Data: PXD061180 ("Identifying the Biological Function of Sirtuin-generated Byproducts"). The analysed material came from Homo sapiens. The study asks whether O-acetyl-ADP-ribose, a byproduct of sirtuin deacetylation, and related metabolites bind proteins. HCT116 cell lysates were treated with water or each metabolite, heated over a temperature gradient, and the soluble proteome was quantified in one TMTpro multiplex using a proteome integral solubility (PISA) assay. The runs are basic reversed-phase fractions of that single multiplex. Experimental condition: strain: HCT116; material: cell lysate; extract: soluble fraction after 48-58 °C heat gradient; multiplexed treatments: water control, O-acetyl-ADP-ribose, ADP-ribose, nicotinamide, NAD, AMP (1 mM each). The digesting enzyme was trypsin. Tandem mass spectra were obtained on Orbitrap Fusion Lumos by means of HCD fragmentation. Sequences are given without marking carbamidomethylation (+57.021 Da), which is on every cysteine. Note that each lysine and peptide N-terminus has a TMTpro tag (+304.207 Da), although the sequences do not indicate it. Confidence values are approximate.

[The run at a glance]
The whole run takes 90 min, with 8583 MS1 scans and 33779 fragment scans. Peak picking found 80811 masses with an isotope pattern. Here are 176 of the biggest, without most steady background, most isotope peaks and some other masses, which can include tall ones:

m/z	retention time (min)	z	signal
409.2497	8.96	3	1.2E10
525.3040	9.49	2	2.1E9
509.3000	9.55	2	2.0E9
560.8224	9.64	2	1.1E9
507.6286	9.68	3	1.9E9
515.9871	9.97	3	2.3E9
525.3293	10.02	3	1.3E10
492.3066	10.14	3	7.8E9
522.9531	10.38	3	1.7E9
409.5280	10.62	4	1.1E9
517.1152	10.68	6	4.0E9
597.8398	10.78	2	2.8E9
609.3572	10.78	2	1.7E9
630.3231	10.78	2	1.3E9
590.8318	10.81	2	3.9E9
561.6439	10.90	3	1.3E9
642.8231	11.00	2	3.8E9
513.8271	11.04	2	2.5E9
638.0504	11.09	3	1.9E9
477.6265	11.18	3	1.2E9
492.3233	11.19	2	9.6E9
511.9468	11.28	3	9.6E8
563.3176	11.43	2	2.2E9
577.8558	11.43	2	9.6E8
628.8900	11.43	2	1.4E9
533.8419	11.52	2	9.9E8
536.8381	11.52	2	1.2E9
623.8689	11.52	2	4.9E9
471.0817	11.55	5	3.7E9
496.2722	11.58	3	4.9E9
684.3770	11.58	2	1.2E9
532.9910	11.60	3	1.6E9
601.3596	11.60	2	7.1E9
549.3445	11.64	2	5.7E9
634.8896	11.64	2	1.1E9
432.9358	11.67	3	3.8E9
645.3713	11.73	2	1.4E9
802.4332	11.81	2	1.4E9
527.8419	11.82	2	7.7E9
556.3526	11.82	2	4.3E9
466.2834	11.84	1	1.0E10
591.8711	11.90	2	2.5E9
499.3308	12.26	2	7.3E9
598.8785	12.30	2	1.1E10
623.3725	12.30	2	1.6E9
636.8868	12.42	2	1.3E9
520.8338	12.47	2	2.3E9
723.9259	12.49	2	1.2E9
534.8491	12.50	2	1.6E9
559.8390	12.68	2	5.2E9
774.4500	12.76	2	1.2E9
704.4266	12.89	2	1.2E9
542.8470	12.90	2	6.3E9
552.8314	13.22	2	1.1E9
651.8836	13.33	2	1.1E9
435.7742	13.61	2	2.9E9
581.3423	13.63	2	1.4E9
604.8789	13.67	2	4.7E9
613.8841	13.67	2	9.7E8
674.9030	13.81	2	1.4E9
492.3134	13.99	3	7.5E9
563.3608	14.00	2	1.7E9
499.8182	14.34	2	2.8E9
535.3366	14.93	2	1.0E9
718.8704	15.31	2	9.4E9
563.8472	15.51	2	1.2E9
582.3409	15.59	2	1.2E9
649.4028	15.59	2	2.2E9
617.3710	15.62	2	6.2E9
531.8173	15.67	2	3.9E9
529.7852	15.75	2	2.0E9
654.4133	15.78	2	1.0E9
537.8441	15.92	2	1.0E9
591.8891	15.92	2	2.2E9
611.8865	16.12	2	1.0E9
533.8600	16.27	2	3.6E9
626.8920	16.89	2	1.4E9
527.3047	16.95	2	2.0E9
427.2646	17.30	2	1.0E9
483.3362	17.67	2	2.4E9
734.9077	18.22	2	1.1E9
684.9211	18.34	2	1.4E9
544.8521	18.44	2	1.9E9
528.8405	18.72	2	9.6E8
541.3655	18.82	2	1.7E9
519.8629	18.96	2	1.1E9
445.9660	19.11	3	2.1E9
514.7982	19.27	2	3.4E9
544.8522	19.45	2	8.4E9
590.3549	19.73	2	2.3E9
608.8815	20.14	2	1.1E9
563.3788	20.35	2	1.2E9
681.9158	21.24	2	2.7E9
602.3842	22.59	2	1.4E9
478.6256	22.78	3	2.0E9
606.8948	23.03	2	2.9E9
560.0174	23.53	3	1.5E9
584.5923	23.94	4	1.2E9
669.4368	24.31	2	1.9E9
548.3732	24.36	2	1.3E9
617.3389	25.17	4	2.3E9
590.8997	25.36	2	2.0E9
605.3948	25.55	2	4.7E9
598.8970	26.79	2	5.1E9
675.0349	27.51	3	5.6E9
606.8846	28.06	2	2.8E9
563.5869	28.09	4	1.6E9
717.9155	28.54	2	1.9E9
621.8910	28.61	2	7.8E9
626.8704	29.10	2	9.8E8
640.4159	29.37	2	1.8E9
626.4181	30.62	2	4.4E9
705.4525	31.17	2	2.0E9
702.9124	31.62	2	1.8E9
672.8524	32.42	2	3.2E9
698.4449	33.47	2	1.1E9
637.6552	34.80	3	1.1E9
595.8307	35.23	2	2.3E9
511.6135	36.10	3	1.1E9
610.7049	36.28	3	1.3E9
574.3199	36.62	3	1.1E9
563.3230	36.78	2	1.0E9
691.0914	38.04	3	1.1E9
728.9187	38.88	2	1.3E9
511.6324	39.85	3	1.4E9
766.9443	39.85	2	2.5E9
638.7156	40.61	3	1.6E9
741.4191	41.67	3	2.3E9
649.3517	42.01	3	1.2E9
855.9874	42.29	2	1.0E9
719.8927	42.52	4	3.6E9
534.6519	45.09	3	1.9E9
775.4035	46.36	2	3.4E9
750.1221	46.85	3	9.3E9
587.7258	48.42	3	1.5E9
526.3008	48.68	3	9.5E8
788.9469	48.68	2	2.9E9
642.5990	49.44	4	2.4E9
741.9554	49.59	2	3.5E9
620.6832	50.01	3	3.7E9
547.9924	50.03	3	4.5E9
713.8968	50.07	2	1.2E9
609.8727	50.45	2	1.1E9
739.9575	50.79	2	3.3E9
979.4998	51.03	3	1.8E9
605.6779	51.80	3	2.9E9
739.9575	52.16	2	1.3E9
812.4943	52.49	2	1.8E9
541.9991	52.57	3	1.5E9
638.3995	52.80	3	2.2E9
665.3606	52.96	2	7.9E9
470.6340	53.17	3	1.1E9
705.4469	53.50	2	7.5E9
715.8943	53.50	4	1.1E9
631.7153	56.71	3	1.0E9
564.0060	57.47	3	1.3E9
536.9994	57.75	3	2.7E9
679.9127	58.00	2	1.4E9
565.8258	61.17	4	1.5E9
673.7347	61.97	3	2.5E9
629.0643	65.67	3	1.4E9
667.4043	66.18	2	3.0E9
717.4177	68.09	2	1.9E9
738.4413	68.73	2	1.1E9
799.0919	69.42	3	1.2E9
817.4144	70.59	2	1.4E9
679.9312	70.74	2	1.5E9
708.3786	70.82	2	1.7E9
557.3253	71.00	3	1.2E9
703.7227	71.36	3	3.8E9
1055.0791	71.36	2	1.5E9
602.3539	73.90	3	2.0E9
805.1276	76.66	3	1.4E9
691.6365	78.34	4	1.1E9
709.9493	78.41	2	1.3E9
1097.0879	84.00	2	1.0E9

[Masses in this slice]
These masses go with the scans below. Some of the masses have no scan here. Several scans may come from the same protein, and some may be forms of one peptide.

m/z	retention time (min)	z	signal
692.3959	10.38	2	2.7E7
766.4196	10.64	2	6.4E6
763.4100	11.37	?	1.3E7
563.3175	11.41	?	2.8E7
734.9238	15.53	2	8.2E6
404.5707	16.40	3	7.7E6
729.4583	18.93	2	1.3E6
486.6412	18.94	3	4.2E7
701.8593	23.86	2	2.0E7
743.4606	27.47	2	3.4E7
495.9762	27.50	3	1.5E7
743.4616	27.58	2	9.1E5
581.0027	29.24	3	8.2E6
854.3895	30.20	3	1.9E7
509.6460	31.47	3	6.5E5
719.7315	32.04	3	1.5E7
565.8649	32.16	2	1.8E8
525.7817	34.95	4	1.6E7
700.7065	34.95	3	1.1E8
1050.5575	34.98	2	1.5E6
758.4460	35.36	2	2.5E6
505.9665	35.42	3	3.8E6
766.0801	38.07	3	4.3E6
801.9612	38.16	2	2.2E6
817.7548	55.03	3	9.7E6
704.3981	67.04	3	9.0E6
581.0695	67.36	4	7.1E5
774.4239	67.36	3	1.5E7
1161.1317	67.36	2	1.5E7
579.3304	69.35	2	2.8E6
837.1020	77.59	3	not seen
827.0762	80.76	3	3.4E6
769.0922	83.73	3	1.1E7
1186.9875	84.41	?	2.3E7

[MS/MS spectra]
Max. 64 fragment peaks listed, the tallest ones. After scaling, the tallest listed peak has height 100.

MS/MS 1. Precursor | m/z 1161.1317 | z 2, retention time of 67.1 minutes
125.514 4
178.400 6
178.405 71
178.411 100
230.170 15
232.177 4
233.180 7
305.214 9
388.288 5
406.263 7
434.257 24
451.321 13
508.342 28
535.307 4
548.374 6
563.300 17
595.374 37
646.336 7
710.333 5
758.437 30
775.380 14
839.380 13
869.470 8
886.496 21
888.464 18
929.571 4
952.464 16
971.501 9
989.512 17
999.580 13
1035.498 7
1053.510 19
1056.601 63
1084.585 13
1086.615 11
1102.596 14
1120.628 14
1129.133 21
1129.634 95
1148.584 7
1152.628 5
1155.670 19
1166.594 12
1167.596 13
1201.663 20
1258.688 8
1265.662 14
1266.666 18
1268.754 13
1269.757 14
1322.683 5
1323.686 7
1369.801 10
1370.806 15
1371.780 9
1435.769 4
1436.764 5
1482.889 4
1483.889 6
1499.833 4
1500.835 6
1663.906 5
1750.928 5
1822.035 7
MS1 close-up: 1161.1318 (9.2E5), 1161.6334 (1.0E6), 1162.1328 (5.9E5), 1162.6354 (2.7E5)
Interpreted peaks: 1056.601 y7 | 595.374 y3 | 758.437 y4 | 508.342 y2 | 434.257 b1 | 1129.133 prec-CH4SO^2+ | 886.496 y5 | 1201.663 b8-CH4SO | 1155.670 y8 | 1053.510 b6 | 1266.666 b8 M+1 | 888.464 b5-CH4SO | 563.300 b2 | 989.512 b6-CH4SO | 952.464 b5 | 1370.806 y10 M+1 | 1102.596 b7-CH4SO | 1265.662 b8 | 1269.757 y9 M+1 | 775.380 b4-CH4SO | 839.380 b4 | 1167.596 b7 M+1 | 451.321 y1 | 999.580 y6 | 1268.754 y9 | 1166.594 b7 | 1369.801 y10 | 305.214 intact tag | 869.470 y5-NH3 | 1258.688 b9-CH4SO | 1323.686 b9 M+1 | 646.336 b3-CH4SO | 406.263 a1 | 1035.498 b6-H2O | 1148.584 b7-H2O | 1500.835 b11-CH4SO M+1 | 1483.889 y11 M+1 | 1322.683 b9 | 1436.764 b10 M+1 | 710.333 b3 | 1152.628 prec-NH3^2+ | 1435.769 b10 | 1499.833 b11-CH4SO | 535.307 a2 | 1482.889 y11
Match: EEM(ox)ELTLVGLQYSGK (confidence 0.99)
From: ADP-ribosylation factor-like protein 8B (ARL8B, Q9NVJ2) (or a close relative)

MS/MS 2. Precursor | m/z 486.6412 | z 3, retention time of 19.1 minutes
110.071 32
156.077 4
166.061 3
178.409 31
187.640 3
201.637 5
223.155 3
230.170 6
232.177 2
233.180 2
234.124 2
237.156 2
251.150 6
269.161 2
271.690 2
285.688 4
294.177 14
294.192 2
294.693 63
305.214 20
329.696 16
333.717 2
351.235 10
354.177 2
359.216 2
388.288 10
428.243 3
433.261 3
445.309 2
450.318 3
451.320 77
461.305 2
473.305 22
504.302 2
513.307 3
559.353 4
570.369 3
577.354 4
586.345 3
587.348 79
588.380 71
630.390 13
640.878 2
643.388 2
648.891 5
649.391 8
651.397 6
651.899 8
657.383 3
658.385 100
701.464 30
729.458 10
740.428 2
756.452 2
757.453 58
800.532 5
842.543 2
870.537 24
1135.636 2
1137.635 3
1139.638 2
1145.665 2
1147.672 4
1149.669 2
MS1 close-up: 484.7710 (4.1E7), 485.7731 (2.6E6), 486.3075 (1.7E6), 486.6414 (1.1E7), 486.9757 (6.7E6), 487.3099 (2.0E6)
Interpreted peaks: 658.385 b4 | 587.348 b3 | 451.320 y1 | 588.380 y2 | 294.693 y2^2+ | 757.453 b5 | 110.071 H immonium | 701.464 y3 | 870.537 b6 | 473.305 b2 | 305.214 intact tag | 630.390 a4 | 351.235 y3^2+ | 729.458 prec^2+ | 251.150 internal LH | 800.532 y4 | 559.353 a3 | 570.369 y2-H2O | 223.155 internal LH-CO | 842.543 a6 | 740.428 b5-NH3 | 445.309 a2 | 504.302 b7^2+
Match: PANAVLHK (confidence 0.99)
From: Chromodomain-helicase-DNA-binding protein 4 (CHD4, Q14839) (or a close relative)

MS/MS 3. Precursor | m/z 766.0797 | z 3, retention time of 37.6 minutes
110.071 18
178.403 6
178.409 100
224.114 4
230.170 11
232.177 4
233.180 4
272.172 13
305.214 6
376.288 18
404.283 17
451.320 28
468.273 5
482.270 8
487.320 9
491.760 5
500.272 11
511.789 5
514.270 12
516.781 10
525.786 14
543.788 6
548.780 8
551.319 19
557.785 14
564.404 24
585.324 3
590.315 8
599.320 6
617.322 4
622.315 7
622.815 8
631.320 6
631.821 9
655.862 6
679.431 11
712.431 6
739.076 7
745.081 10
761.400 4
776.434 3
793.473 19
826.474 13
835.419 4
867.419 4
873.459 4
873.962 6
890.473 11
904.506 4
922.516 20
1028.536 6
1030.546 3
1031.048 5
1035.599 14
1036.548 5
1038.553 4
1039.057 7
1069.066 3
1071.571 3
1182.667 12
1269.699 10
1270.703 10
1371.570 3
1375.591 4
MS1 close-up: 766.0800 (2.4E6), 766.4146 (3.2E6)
Interpreted peaks: 451.320 y1 | 564.404 y2 | 922.516 y5 | 793.473 y4 | 551.319 b2 | 110.071 H immonium | 376.288 a1 | 404.283 b1 | 1035.599 y6 | 557.785 b7^2+ | 826.474 b5-CH4SO | 1182.667 y7 | 514.270 b6^2+ | 679.431 y3 | 890.473 b5 | 1270.703 y8 M+1 | 1269.699 y8 | 631.821 b8^2+ M+1 | 487.320 b2-CH4SO | 548.780 b7-H2O^2+ | 622.815 b8-H2O^2+ M+1 | 622.315 b8-H2O^2+ | 305.214 intact tag | 631.320 b8^2+ | 712.431 b4-CH4SO | 873.962 y12^2+ M+1 | 904.506 y5-H2O | 873.459 y12^2+ | 776.434 b4
Match: VM(ox)PQNHSFLENDLK (confidence 0.99)
From: ATPase PAAT (PAAT, Q9H8K7)

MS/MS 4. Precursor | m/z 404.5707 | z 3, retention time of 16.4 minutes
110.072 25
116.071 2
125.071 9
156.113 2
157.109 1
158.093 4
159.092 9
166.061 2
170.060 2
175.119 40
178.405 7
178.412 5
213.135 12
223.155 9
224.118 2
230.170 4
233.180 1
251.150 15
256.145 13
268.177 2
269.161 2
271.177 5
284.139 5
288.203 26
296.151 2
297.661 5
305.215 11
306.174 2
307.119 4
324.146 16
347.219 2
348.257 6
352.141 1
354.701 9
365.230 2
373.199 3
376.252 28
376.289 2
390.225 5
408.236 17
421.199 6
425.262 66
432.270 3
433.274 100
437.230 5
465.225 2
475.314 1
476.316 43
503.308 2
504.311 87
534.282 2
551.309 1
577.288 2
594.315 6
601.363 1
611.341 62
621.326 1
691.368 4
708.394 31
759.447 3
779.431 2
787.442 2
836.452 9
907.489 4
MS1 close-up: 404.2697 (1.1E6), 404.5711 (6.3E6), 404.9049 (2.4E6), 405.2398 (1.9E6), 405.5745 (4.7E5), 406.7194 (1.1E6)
Interpreted peaks: 433.274 b2 | 504.311 b3 | 425.262 y3 | 611.341 y4 | 476.316 a3 | 175.119 y1 | 708.394 y5 | 376.252 b1 | 288.203 y2 | 110.072 H immonium | 408.236 y3-NH3 | 324.146 internal WH | 251.150 internal HL | 256.145 internal PW-CO | 213.135 y3^2+ | 305.215 intact tag | 223.155 internal HL-CO | 159.092 W immonium | 836.452 y7 | 354.701 y5^2+ | 594.315 y4-NH3 | 348.257 a1 | 421.199 internal PWH | 284.139 internal PW | 271.177 y2-NH3 | 437.230 internal WHL | 297.661 y4-NH3^2+ | 691.368 y5-NH3 | 158.093 y1-NH3 | 759.447 a5 | 306.174 y4^2+ | 534.282 internal PWHL | 296.151 internal WH-CO | 787.442 b5 | 779.431 y6 | 157.109 y1-H2O | 601.363 b4
Match: AGAPWHLR (confidence 0.99)
From: Mediator of RNA polymerase II transcription subunit 18 (MED18, Q9BUE0)

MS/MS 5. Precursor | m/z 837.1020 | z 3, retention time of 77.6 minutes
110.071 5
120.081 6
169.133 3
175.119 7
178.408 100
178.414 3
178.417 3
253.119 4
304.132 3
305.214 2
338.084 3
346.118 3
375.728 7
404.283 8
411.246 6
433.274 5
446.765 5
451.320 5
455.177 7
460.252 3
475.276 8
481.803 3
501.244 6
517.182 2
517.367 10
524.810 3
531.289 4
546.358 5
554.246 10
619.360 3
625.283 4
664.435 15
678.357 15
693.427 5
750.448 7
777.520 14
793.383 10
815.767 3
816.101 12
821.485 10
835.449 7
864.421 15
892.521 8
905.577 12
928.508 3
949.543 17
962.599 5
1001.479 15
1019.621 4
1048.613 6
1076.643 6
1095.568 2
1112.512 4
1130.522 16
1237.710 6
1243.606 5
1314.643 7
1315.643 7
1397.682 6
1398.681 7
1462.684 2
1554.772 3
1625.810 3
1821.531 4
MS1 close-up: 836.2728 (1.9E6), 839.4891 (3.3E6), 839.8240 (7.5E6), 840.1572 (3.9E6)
Interpreted peaks: 949.543 b7 | 1130.522 y10 | 1001.479 y9 | 678.357 y6 | 864.421 y8 | 821.485 b5 | 793.383 y7 | 892.521 b6 | 1398.681 y13-CH4SO M+1 | 1315.643 y12 M+1 | 175.119 y1 | 750.448 b4 | 1314.643 y12 | 120.081 F immonium | 1048.613 b8 | 1397.682 y13-CH4SO | 501.244 y9^2+ | 433.274 b1 | 546.358 b2 | 1243.606 y11 | 693.427 b3 | 110.071 H immonium | 531.289 y5 | 1112.512 y10-H2O | 460.252 y4 | 815.767 prec-CH4SO^3+ | 304.132 internal GVM(ox) | 305.214 intact tag
Match: QLFGAAGVM(ox)AIEHADFAGVER (confidence 0.99)
From: T-complex protein 1 subunit beta (CCT2, P78371)

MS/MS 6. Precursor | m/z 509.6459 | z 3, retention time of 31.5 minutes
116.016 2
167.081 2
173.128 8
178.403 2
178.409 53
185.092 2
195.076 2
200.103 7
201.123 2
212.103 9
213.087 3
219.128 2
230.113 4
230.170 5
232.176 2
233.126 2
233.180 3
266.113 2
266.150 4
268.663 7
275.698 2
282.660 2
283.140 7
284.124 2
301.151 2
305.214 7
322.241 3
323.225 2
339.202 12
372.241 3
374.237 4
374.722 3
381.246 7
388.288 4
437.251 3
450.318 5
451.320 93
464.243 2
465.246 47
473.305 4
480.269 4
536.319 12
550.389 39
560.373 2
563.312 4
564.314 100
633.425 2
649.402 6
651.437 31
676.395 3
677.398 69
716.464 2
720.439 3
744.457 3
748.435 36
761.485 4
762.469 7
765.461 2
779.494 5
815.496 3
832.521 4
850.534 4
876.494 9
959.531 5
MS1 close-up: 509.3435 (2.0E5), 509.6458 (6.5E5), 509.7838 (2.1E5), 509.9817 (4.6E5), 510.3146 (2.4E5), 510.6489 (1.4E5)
Interpreted peaks: 564.314 b2 | 451.320 y1 | 677.398 b3 | 465.246 b1 | 550.389 y2 | 748.435 b4 | 651.437 y3 | 536.319 a2 | 212.103 internal QT-H2O | 876.494 b5 | 173.128 internal TV-CO | 762.469 y4-NH3 | 200.103 internal AQ | 381.246 y4-H2O^2+ | 283.140 internal AQT-H2O | 305.214 intact tag | 649.402 a3 | 959.531 b6-H2O | 779.494 y4 | 761.485 y4-H2O | 832.521 y5-H2O | 230.113 internal QT | 850.534 y5 | 473.305 y6-H2O^2+ | 437.251 a1 | 720.439 a4 | 633.425 y3-H2O | 275.698 y2^2+ | 201.123 internal TV | 301.151 internal AQT
Match: CVLAQTVK (confidence 0.99)
From: T-complex protein 1 subunit beta (CCT2, P78371)

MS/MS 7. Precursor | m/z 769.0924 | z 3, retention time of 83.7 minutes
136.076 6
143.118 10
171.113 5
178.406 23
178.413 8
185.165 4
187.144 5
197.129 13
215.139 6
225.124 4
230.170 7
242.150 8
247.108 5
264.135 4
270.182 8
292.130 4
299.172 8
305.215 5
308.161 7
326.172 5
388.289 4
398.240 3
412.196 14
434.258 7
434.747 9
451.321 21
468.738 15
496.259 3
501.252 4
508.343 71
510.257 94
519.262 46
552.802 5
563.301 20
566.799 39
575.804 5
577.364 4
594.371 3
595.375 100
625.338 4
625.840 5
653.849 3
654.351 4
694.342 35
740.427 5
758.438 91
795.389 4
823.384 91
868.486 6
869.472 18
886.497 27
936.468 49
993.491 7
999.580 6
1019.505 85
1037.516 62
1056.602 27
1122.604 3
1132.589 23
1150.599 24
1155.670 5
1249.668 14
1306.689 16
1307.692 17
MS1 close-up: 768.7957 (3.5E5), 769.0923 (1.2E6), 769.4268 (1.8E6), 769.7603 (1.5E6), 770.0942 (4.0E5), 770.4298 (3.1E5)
Compared with scan 1, this peptide measures about 15.99 Da lighter. Recurring here: scan 1's y1, y2, y3, y4, y5, y6, y7 and y8. Shifted by that mass: scan 1's b3 to 694.342, b4 to 823.384, b5 to 936.468, b6 to 1037.516, b7 to 1150.599.
Interpreted peaks: 595.375 y3 | 758.438 y4 | 823.384 b4 | 1019.505 b6-H2O | 508.343 y2 | 1037.516 b6 | 936.468 b5 | 694.342 b3 | 1056.602 y7 | 886.497 y5 | 1150.599 b7 | 1132.589 b7-H2O | 451.321 y1 | 563.301 b2 | 869.472 y5-NH3 | 1307.692 b9 M+1 | 1306.689 b9 | 1249.668 b8 | 197.129 internal LT-H2O | 143.118 internal GL-CO | 434.747 y5-H2O^2+ | 242.150 internal LQ | 299.172 internal GLQ | 270.182 internal LVG | 434.258 b1 | 215.139 internal LT | 136.076 Y immonium | 868.486 y5-H2O | 999.580 y6 | 1155.670 y8 | 740.427 y4-H2O | 187.144 internal LT-CO | 305.215 intact tag | 171.113 internal GL | 264.135 internal QY-CO | 795.389 a4 | 577.364 y3-H2O | 292.130 internal QY | 1122.604 a7 | 398.240 internal VGLQ
Match: EEMELTLVGLQYSGK (confidence 0.99)
From: ADP-ribosylation factor-like protein 8B (ARL8B, Q9NVJ2) (or a close relative)

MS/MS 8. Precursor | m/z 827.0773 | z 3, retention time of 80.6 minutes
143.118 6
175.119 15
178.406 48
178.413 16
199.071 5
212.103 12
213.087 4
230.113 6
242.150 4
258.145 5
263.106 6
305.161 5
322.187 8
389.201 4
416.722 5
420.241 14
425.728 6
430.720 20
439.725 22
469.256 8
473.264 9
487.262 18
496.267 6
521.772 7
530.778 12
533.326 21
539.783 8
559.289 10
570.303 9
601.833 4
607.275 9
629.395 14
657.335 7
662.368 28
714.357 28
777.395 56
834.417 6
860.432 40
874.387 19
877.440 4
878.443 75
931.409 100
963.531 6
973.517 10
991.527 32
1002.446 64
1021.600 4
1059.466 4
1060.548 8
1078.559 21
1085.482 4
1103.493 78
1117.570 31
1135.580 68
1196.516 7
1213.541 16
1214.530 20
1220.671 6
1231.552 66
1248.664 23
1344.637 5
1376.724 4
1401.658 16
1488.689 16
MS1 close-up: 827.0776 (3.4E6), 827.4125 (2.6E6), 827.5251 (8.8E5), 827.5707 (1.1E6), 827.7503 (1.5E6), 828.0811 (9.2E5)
Interpreted peaks: 931.409 y8 | 1103.493 y10 | 878.443 b5 | 1135.580 b8 | 1231.552 y11 | 1002.446 y9 | 777.395 b4 | 860.432 b5-H2O | 991.527 b6 | 1117.570 b8-H2O | 714.357 y6 | 662.368 b3 | 1248.664 b9 | 1078.559 b7 | 533.326 b2 | 1214.530 y11-NH3 | 874.387 y7 | 1213.541 y11-H2O | 1401.658 y13 | 1488.689 y14 | 175.119 y1 | 420.241 b1 | 212.103 internal QT-H2O | 973.517 b6-H2O | 570.303 y4 | 607.275 y11-H2O^2+ | 1060.548 b7-H2O | 322.187 y2 | 469.256 y3 | 657.335 y5 | 230.113 internal QT | 1220.671 a9 | 963.531 a6 | 1344.637 y12 | 305.161 y2-NH3 | 258.145 internal LSG | 242.150 internal IQ | 1085.482 y10-H2O | 1376.724 b10
Match: DIEDTLSGIQTAGCGSTFFR (confidence 0.99)
From: Calcium uptake protein 2, mitochondrial (MICU2, Q8IYU8)

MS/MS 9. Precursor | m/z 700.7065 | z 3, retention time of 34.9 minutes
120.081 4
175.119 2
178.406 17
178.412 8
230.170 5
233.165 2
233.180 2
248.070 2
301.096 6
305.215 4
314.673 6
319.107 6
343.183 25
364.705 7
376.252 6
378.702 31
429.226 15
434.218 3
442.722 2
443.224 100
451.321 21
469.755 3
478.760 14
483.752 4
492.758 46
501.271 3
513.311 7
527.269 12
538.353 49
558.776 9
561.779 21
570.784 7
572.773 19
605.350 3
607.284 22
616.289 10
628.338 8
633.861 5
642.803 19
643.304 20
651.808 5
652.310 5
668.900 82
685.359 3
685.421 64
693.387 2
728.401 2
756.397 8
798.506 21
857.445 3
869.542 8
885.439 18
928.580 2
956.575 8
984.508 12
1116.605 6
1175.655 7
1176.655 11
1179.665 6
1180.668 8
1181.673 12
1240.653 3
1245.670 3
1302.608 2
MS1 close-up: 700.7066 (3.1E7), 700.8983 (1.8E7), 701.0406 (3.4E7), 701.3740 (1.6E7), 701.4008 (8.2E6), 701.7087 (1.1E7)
Interpreted peaks: 443.224 b6^2+ | 685.421 y3 | 538.353 y2 | 492.758 b7^2+ | 378.702 b5^2+ | 343.183 b4^2+ | 607.284 b9-H2O^2+ | 798.506 y4 | 451.321 y1 | 643.304 b10-H2O^2+ M+1 | 572.773 b8^2+ | 642.803 b10-H2O^2+ | 885.439 b6 | 984.508 b7 | 616.289 b9^2+ | 956.575 y6 | 756.397 b5 | 628.338 b3 | 869.542 y5 | 513.311 b2 | 314.673 b3^2+ | 1116.605 y7 | 301.096 internal CSA-H2O | 319.107 internal CSA | 376.252 b1 | 652.310 b10^2+ M+1 | 651.808 b10^2+ | 305.215 intact tag | 483.752 b7-H2O^2+ | 120.081 F immonium | 434.218 b6-H2O^2+ | 685.359 b4 | 857.445 a6 | 248.070 internal CS | 1302.608 b10 | 728.401 a5
Match: AHDGAEVCSAIFSK (confidence 0.99)
From: Cleavage stimulation factor subunit 1 (CSTF1, Q05048)

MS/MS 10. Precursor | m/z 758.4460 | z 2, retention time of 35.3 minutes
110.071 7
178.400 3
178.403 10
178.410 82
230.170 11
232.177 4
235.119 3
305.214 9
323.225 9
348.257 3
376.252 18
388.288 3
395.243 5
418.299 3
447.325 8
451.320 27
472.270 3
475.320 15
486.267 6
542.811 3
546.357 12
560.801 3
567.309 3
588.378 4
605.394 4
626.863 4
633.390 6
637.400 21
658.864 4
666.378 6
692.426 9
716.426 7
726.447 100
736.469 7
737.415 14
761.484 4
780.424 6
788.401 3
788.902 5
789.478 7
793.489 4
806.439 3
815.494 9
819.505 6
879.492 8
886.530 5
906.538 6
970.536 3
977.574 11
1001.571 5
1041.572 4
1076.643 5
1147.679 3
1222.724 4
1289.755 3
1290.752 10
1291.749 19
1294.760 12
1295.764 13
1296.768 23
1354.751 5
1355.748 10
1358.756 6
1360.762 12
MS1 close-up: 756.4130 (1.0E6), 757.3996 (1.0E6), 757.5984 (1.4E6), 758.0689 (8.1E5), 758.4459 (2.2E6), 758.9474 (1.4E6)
Interpreted peaks: 726.447 prec-CH4SO^2+ | 451.320 y1 | 637.400 y2 | 376.252 b1 | 475.320 b2 | 546.357 b3 | 977.574 y6-CH4SO | 815.494 b6-CH4SO | 305.214 intact tag | 879.492 b6 | 447.325 a2 | 716.426 b5-CH4SO | 736.469 y3 | 906.538 y5-CH4SO | 780.424 b5 | 633.390 b4 | 819.505 y4-CH4SO | 1076.643 y7-CH4SO | 1001.571 b7-CH4SO | 1041.572 y6 | 605.394 a4 | 970.536 y5 | 348.257 a1
Match: AVASM(ox)VWK (confidence 0.99)
From: Mitochondrial intermediate peptidase (MIPEP, Q99797)

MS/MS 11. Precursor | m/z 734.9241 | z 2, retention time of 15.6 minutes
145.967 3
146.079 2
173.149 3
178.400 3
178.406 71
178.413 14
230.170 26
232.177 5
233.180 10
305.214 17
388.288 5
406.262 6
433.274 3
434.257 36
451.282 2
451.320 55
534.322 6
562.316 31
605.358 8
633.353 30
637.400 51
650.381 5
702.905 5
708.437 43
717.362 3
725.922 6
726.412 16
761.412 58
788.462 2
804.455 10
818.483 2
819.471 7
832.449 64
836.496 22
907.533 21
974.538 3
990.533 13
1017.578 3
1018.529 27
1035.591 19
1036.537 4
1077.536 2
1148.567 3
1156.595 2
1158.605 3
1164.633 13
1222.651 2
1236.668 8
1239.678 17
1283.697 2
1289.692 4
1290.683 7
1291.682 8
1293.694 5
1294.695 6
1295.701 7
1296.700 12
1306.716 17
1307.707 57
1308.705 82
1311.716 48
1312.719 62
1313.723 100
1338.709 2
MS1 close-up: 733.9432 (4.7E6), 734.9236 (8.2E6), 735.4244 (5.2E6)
Interpreted peaks: 832.449 b5 | 761.412 b4 | 451.320 y1 | 637.400 y2 | 708.437 y3 | 434.257 b1 | 562.316 b2 | 633.353 b3 | 1018.529 b6 | 836.496 y4 | 907.533 y5 | 1035.591 y6 | 305.214 intact tag | 726.412 prec-NH3^2+ | 990.533 a6 | 804.455 a5 | 605.358 a3 | 819.471 y4-NH3 | 725.922 prec-H2O^2+ | 534.322 a2 | 406.262 a1 | 818.483 y4-H2O
Match: EQAQAWK (confidence 0.99)
From: HAUS augmin-like complex subunit 4 (HAUS4, Q9H6D7)

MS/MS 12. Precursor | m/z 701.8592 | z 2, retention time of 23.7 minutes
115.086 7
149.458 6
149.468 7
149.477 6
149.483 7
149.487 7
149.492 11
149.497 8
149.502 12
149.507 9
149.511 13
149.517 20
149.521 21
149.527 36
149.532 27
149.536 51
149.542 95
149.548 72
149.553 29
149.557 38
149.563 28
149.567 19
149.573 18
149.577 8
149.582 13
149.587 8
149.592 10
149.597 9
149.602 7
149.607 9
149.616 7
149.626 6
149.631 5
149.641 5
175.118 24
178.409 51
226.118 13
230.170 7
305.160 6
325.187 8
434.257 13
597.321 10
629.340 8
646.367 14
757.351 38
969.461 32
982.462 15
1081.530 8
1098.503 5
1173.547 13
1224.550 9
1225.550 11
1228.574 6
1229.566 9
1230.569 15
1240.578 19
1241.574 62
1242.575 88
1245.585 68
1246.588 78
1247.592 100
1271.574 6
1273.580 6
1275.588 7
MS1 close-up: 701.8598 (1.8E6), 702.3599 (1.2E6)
Interpreted peaks: 757.351 b3 | 969.461 y7 | 175.118 y1 | 982.462 b5 | 646.367 y5 | 434.257 b1 | 597.321 b2 | 1081.530 b6 | 629.340 y5-NH3 | 305.160 y2-NH3
Match: EYCPQVFR (confidence 0.90)
From: Phosphatidylinositol 5-phosphate 4-kinase type-2 gamma (PIP4K2C, Q8TBX8)

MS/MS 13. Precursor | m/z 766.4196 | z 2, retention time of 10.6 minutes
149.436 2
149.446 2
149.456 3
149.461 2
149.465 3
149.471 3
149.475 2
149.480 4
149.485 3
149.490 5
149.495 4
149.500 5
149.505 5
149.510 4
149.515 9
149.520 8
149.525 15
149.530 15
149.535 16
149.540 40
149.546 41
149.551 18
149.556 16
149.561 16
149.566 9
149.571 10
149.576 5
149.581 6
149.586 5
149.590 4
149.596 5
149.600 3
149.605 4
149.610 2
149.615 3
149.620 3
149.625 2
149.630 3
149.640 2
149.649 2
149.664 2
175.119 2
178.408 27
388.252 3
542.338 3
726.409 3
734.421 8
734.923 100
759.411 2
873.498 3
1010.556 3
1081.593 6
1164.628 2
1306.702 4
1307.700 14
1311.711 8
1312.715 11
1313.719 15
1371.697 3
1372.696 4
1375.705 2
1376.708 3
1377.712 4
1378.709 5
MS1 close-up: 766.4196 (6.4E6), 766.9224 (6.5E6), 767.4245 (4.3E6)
Interpreted peaks: none
Match: none found

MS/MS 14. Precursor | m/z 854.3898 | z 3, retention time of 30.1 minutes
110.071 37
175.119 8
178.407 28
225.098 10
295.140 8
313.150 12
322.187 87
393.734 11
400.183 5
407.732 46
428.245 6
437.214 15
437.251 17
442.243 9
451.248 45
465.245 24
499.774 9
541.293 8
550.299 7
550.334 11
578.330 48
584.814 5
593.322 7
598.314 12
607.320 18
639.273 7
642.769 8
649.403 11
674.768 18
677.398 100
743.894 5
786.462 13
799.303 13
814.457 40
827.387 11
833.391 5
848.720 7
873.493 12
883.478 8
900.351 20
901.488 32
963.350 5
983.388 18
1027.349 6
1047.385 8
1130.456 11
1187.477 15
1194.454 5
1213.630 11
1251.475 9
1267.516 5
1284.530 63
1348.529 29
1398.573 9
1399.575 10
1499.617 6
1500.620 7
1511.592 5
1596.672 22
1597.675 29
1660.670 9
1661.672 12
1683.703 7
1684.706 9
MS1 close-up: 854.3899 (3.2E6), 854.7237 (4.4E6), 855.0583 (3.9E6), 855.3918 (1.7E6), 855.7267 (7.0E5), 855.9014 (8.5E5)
Interpreted peaks: 677.398 b3 | 322.187 y2 | 1284.530 y11-CH4SO | 578.330 b2 | 407.732 b4^2+ | 451.248 b5^2+ | 814.457 b4 | 110.071 H immonium | 901.488 b5 | 1597.675 y14-CH4SO M+1 | 1348.529 y11 | 465.245 b1 | 1596.672 y14-CH4SO | 900.351 y7 | 607.320 b8^2+ | 674.768 y11^2+ | 983.388 y8-CH4SO | 437.251 a1 | 1187.477 y10-CH4SO | 437.214 y3 | 786.462 a4 | 799.303 y6 | 313.150 internal PTN | 1661.672 y14 M+1 | 598.314 b8-H2O^2+ | 873.493 a5 | 550.334 a2 | 1213.630 b8 | 649.403 a3 | 1130.456 y9-CH4SO | 225.098 internal HS | 1399.575 y12-CH4SO M+1 | 442.243 b5-H2O^2+ | 1398.573 y12-CH4SO | 499.774 b6^2+ | 1684.706 y15-CH4SO M+1 | 1251.475 y10 | 1660.670 y14 | 1047.385 y8 | 175.119 y1 | 295.140 internal PTN-H2O | 642.769 y11-CH4SO^2+ | 541.293 b7-H2O^2+ | 883.478 b5-H2O | 550.299 b7^2+ | 848.720 prec-NH3^3+ | 1500.620 y13-CH4SO M+1 | 639.273 y5 | 1683.703 y15-CH4SO | 1499.617 y13-CH4SO | 1194.454 y9 | 400.183 internal SPTN
Match: CIVHSPTNPGFM(ox)TCSDDFR (confidence 0.99)
From: Cleavage stimulation factor subunit 1 (CSTF1, Q05048)

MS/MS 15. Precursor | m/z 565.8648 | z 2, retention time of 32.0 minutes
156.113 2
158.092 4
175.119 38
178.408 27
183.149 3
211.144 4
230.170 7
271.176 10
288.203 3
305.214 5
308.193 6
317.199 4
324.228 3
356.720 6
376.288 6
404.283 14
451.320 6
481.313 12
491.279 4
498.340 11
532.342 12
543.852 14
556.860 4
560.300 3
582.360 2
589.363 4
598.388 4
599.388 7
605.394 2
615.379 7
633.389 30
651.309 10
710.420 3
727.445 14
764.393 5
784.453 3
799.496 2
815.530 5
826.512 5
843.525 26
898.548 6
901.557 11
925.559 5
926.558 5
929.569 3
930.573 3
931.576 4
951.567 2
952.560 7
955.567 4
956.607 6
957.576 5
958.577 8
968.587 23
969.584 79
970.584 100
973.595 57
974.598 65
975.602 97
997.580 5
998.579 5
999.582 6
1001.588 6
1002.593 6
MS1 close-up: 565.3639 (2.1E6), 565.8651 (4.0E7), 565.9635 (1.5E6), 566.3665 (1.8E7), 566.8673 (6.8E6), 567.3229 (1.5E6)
Interpreted peaks: 175.119 y1 | 633.389 b3 | 843.525 b5 | 404.283 b1 | 727.445 y6 | 532.342 b2 | 481.313 y4-NH3 | 498.340 y4 | 271.176 y2-NH3 | 615.379 b3-H2O | 599.388 y5 | 376.288 a1 | 956.607 b6 | 305.214 intact tag | 815.530 a5 | 158.092 y1-NH3 | 556.860 prec-H2O^2+ | 288.203 y2 | 710.420 y6-NH3 | 324.228 internal PLL | 605.394 a3 | 582.360 y5-NH3
Match: VQTPLLR (confidence 0.98)
From: Septin-9 (SEPTIN9, Q9UHD8)

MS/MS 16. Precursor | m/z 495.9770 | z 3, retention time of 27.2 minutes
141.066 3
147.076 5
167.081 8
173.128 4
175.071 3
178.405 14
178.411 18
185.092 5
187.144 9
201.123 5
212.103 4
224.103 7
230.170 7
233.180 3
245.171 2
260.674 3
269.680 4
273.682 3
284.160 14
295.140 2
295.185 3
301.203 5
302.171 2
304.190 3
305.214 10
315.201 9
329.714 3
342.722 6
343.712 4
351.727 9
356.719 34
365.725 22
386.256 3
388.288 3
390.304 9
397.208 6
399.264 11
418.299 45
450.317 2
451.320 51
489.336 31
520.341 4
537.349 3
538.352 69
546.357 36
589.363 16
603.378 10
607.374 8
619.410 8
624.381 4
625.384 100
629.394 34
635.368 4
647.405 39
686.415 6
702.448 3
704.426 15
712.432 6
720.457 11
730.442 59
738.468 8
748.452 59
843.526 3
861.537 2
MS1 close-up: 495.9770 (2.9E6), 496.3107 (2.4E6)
Interpreted peaks: 625.384 y3 | 538.352 y2 | 748.452 b5 | 730.442 b5-H2O | 451.320 y1 | 418.299 b1 | 647.405 b4 | 546.357 b3 | 629.394 b4-H2O | 489.336 b2 | 284.160 internal TLS-H2O | 720.457 y4-H2O | 305.214 intact tag | 390.304 a1 | 738.468 y4 | 607.374 y3-H2O | 619.410 a4 | 201.123 internal LS | 147.076 internal SS-CO | 173.128 internal LS-CO | 269.680 y2^2+ | 520.341 y2-H2O | 175.071 internal SS | 260.674 y2-H2O^2+ | 843.526 b6-H2O | 304.190 y3-H2O^2+ | 302.171 internal TLS | 861.537 b6
Match: IAGTTLSSK (confidence 0.99)
From: T-complex protein 1 subunit beta (CCT2, P78371)

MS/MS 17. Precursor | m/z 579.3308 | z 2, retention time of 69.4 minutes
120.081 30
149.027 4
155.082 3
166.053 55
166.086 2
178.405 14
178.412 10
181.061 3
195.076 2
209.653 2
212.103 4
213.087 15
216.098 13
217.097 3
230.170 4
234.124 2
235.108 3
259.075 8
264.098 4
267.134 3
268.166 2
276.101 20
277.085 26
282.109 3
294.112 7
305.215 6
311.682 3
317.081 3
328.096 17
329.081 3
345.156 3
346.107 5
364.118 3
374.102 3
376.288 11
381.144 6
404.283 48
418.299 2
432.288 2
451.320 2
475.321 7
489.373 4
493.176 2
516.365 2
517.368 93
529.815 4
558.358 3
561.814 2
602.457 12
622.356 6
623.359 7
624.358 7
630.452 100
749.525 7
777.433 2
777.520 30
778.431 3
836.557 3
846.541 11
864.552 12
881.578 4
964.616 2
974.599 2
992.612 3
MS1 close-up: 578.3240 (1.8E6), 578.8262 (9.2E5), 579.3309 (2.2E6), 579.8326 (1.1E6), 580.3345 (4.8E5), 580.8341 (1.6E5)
Interpreted peaks: 630.452 b3 | 517.368 b2 | 166.053 y1 | 404.283 b1 | 120.081 F immonium | 777.520 b4 | 277.085 y2-NH3 | 276.101 y2-H2O | 216.098 internal SQ | 864.552 b5 | 602.457 a3 | 376.288 a1 | 846.541 b5-H2O | 294.112 y2 | 749.525 a4 | 305.215 intact tag | 381.144 y3 | 489.373 a2 | 217.097 internal FS-H2O | 992.612 b6 | 836.557 a5 | 364.118 y3-NH3 | 235.108 internal FS | 974.599 b6-H2O | 964.616 a6
Match: VLIFSQM(ox) (confidence 0.90); alternatively VLLFSQM(ox) (confidence 0.05)
Mass alone cannot separate the I and L versions.
From: Chromodomain-helicase-DNA-binding protein 4 (CHD4, Q14839) (or a close relative)

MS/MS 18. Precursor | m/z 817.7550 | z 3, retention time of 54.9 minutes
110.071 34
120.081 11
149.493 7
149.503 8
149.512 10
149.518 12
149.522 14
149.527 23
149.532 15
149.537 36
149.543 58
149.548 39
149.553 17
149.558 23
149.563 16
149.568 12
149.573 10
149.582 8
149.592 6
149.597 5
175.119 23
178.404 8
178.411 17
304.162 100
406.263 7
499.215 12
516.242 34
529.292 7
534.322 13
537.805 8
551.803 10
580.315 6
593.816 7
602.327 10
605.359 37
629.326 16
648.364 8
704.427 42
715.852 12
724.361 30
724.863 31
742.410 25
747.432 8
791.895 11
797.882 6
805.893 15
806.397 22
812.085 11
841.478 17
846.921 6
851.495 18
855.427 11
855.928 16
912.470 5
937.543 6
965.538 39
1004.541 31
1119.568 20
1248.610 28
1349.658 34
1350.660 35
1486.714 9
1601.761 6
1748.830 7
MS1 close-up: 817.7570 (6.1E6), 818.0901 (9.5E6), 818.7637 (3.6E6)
Interpreted peaks: 304.162 y2 | 704.427 b4 | 965.538 b6 | 605.359 b3 | 1350.660 y11 M+1 | 110.071 H immonium | 1349.658 y11 | 516.242 y4 | 724.863 b10^2+ M+1 | 1004.541 y8 | 724.361 b10^2+ | 1248.610 y10 | 742.410 y6 | 175.119 y1 | 806.397 b11^2+ M+1 | 1119.568 y9 | 851.495 b5 | 841.478 y7 | 855.928 b12^2+ M+1 | 629.326 y5 | 805.893 b11^2+ | 534.322 b2 | 499.215 y4-NH3 | 715.852 b10-NH3^2+ | 812.085 prec-NH3^3+ | 120.081 F immonium | 855.427 b12^2+ | 551.803 b7^2+ | 602.327 b8^2+ | 1486.714 y12 | 406.263 b1 | 593.816 b8-NH3^2+ | 846.921 b12-NH3^2+ | 937.543 a6
Match: TQAVFNHTEDYVLLPDER (confidence 0.99)
From: Cleavage stimulation factor subunit 1 (CSTF1, Q05048)

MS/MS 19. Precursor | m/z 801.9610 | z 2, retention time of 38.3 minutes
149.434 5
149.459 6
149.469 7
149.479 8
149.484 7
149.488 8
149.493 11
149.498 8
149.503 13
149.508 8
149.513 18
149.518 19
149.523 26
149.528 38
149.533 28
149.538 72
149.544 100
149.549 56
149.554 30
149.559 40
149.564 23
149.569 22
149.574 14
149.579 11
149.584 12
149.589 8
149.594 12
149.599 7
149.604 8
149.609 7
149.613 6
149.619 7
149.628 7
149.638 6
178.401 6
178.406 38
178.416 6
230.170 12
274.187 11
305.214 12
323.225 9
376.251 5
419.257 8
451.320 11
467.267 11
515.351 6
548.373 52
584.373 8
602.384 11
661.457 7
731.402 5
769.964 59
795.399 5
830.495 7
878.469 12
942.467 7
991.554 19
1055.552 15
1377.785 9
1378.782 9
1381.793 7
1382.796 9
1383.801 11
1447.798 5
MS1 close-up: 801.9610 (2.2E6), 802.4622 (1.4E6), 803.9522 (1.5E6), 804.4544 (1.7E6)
Interpreted peaks: 769.964 prec-CH4SO^2+ | 548.373 y2 | 991.554 b7-CH4SO | 1055.552 b7 | 878.469 b6-CH4SO | 305.214 intact tag | 451.320 y1 | 419.257 b1 | 661.457 y3 | 942.467 b6 | 731.402 b5-CH4SO | 795.399 b5
Match: NAM(ox)ASFLPK (confidence 0.90)
From: ATPase PAAT (PAAT, Q9H8K7)

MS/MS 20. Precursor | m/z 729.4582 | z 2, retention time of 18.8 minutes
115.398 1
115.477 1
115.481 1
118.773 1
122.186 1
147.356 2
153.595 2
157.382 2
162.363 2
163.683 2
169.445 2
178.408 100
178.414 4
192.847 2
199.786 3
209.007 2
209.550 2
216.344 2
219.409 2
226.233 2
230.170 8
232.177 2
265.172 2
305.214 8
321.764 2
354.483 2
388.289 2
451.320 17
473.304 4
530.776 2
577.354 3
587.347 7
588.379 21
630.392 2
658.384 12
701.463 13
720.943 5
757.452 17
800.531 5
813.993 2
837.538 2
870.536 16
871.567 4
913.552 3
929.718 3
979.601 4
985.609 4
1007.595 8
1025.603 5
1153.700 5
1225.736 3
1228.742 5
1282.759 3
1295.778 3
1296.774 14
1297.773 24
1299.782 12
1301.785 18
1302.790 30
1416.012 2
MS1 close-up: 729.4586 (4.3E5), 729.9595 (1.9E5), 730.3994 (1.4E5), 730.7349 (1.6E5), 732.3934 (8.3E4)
Same neutral mass as scan 2, in a different charge state and at about the same time. The peaks in common include that scan's b3, b4, b5, b6, y1, y2, y3 and y4.
Interpreted peaks: 588.379 y2 | 757.452 b5 | 451.320 y1 | 870.536 b6 | 701.463 y3 | 658.384 b4 | 1007.595 b7 | 305.214 intact tag | 587.347 b3 | 720.943 prec-NH3^2+ | 800.531 y4 | 985.609 y6 | 871.567 y5 | 473.304 b2 | 979.601 a7 | 630.392 a4
Match: PANAVLHK (confidence 0.99)
From: Chromodomain-helicase-DNA-binding protein 4 (CHD4, Q14839) (or a close relative)

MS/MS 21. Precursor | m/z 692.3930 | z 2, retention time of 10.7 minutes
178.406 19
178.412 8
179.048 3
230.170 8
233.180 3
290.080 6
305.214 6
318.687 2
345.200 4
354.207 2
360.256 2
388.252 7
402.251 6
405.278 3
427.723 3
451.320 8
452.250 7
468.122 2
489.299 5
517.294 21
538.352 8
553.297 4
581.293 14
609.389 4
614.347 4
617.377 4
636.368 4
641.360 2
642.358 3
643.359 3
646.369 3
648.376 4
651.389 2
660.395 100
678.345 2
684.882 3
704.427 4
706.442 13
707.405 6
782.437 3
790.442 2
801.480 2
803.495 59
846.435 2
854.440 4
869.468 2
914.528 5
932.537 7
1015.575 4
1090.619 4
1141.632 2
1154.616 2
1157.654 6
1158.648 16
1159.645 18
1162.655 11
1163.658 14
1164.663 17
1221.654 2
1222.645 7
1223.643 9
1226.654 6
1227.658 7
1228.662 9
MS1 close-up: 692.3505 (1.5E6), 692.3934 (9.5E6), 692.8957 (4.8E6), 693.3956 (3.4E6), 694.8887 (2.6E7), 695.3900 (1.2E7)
Interpreted peaks: 660.395 prec-CH4SO^2+ | 803.495 y5 | 517.294 b2-CH4SO | 581.293 b2 | 706.442 y4 | 538.352 y2 | 451.320 y1 | 452.250 b1 | 932.537 y6 | 305.214 intact tag | 402.251 y5^2+ | 914.528 y6-H2O | 553.297 a2 | 614.347 b3-CH4SO | 609.389 y3 | 782.437 b5-CH4SO | 869.468 b6-CH4SO | 846.435 b5 | 678.345 b3
Match: M(ox)EPPASK (confidence 0.99)
From: Septin-9 (SEPTIN9, Q9UHD8)

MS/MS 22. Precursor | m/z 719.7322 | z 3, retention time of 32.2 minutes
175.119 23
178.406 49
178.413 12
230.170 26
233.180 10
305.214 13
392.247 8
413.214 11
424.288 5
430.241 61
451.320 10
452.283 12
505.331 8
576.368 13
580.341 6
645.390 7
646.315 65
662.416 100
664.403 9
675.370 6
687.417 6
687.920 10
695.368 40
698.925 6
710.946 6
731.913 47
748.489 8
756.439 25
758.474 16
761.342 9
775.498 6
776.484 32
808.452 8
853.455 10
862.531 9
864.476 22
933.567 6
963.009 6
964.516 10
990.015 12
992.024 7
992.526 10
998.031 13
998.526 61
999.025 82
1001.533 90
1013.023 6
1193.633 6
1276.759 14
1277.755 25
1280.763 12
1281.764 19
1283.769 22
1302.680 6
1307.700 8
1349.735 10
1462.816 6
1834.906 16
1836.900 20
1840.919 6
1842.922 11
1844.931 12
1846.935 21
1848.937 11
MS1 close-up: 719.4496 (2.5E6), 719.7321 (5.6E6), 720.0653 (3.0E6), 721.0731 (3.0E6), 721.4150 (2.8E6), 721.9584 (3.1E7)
Interpreted peaks: 646.315 y6 | 430.241 y4 | 731.913 y11^2+ | 695.368 b3 | 756.439 b8^2+ | 175.119 y1 | 864.476 b10^2+ | 305.214 intact tag | 452.283 b1 | 413.214 y4-NH3 | 1349.735 y10 | 853.455 y13^2+ | 761.342 y7 | 808.452 b4 | 675.370 y10^2+ | 1193.633 y8 | 698.925 b7^2+ | 1462.816 y11 | 580.341 b2 | 424.288 a1
Match: FQDLGVKN(deam)SEPSAR (confidence 0.99)
From: Septin-9 (SEPTIN9, Q9UHD8)

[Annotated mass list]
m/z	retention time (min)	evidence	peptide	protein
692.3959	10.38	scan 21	M(ox)EPPASK	SEPTIN9
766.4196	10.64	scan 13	unlabelled	-
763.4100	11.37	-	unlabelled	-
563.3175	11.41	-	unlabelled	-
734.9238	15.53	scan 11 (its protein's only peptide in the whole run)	EQAQAWK	HAUS4 (rests on one peptide)
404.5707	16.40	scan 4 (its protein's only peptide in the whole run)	AGAPWHLR	MED18 (rests on one peptide)
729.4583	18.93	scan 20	PANAVLHK	CHD4 (or a close relative)
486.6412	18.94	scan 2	PANAVLHK	CHD4 (or a close relative)
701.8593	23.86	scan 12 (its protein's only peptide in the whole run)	EYCPQVFR	PIP4K2C (rests on one peptide)
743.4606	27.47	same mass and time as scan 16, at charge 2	IAGTTLSSK	CCT2
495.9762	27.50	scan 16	IAGTTLSSK	CCT2
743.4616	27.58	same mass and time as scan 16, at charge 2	IAGTTLSSK	CCT2
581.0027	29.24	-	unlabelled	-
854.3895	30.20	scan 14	CIVHSPTNPGFM(ox)TCSDDFR	CSTF1
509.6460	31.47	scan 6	CVLAQTVK	CCT2
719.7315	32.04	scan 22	FQDLGVKN(deam)SEPSAR	SEPTIN9
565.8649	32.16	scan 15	VQTPLLR	SEPTIN9
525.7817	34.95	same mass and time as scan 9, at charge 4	AHDGAEVCSAIFSK	CSTF1
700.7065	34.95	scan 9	AHDGAEVCSAIFSK	CSTF1
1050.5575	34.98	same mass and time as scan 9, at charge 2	AHDGAEVCSAIFSK	CSTF1
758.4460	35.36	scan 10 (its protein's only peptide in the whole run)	AVASM(ox)VWK	MIPEP (rests on one peptide)
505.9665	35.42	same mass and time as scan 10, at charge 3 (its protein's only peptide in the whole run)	AVASM(ox)VWK	MIPEP (rests on one peptide)
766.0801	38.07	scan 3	VM(ox)PQNHSFLENDLK	PAAT
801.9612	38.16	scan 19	NAM(ox)ASFLPK	PAAT
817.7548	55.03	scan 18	TQAVFNHTEDYVLLPDER	CSTF1
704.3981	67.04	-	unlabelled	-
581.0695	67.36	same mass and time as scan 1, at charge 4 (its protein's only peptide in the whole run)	EEM(ox)ELTLVGLQYSGK	ARL8B (or a close relative) (rests on one peptide)
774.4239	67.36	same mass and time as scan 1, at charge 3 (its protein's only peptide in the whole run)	EEM(ox)ELTLVGLQYSGK	ARL8B (or a close relative) (rests on one peptide)
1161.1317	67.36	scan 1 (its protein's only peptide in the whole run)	EEM(ox)ELTLVGLQYSGK	ARL8B (or a close relative) (rests on one peptide)
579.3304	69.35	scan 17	VLIFSQM(ox)	CHD4 (or a close relative)
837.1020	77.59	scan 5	QLFGAAGVM(ox)AIEHADFAGVER	CCT2
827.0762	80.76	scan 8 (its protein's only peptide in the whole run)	DIEDTLSGIQTAGCGSTFFR	MICU2 (rests on one peptide)
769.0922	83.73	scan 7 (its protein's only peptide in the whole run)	EEMELTLVGLQYSGK	ARL8B (or a close relative) (rests on one peptide)
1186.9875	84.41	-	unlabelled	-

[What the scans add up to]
- Scans 2, 17 and 20: 2 peptides of Chromodomain-helicase-DNA-binding protein 4 (CHD4, Q14839). These scans cover residues 1069-1075 and 1845-1852 of its 1912 residues. Each could also come from a close relative.
- Scans 3 and 19: 2 peptides of ATPase PAAT (PAAT, Q9H8K7). These scans cover residues 296-318 of its 445 residues.
- Scans 5, 6 and 16: 3 peptides of T-complex protein 1 subunit beta (CCT2, P78371). These scans cover residues 162-170, 302-322 and 395-402 of its 535 residues.
- Scans 9, 14 and 18: 3 peptides of Cleavage stimulation factor subunit 1 (CSTF1, Q05048). These scans cover residues 303-316, 357-374 and 402-420 of its 431 residues.
- Scans 15, 21 and 22: 3 peptides of Septin-9 (SEPTIN9, Q9UHD8). These scans cover residues 47-53, 63-76 and 165-171 of its 586 residues.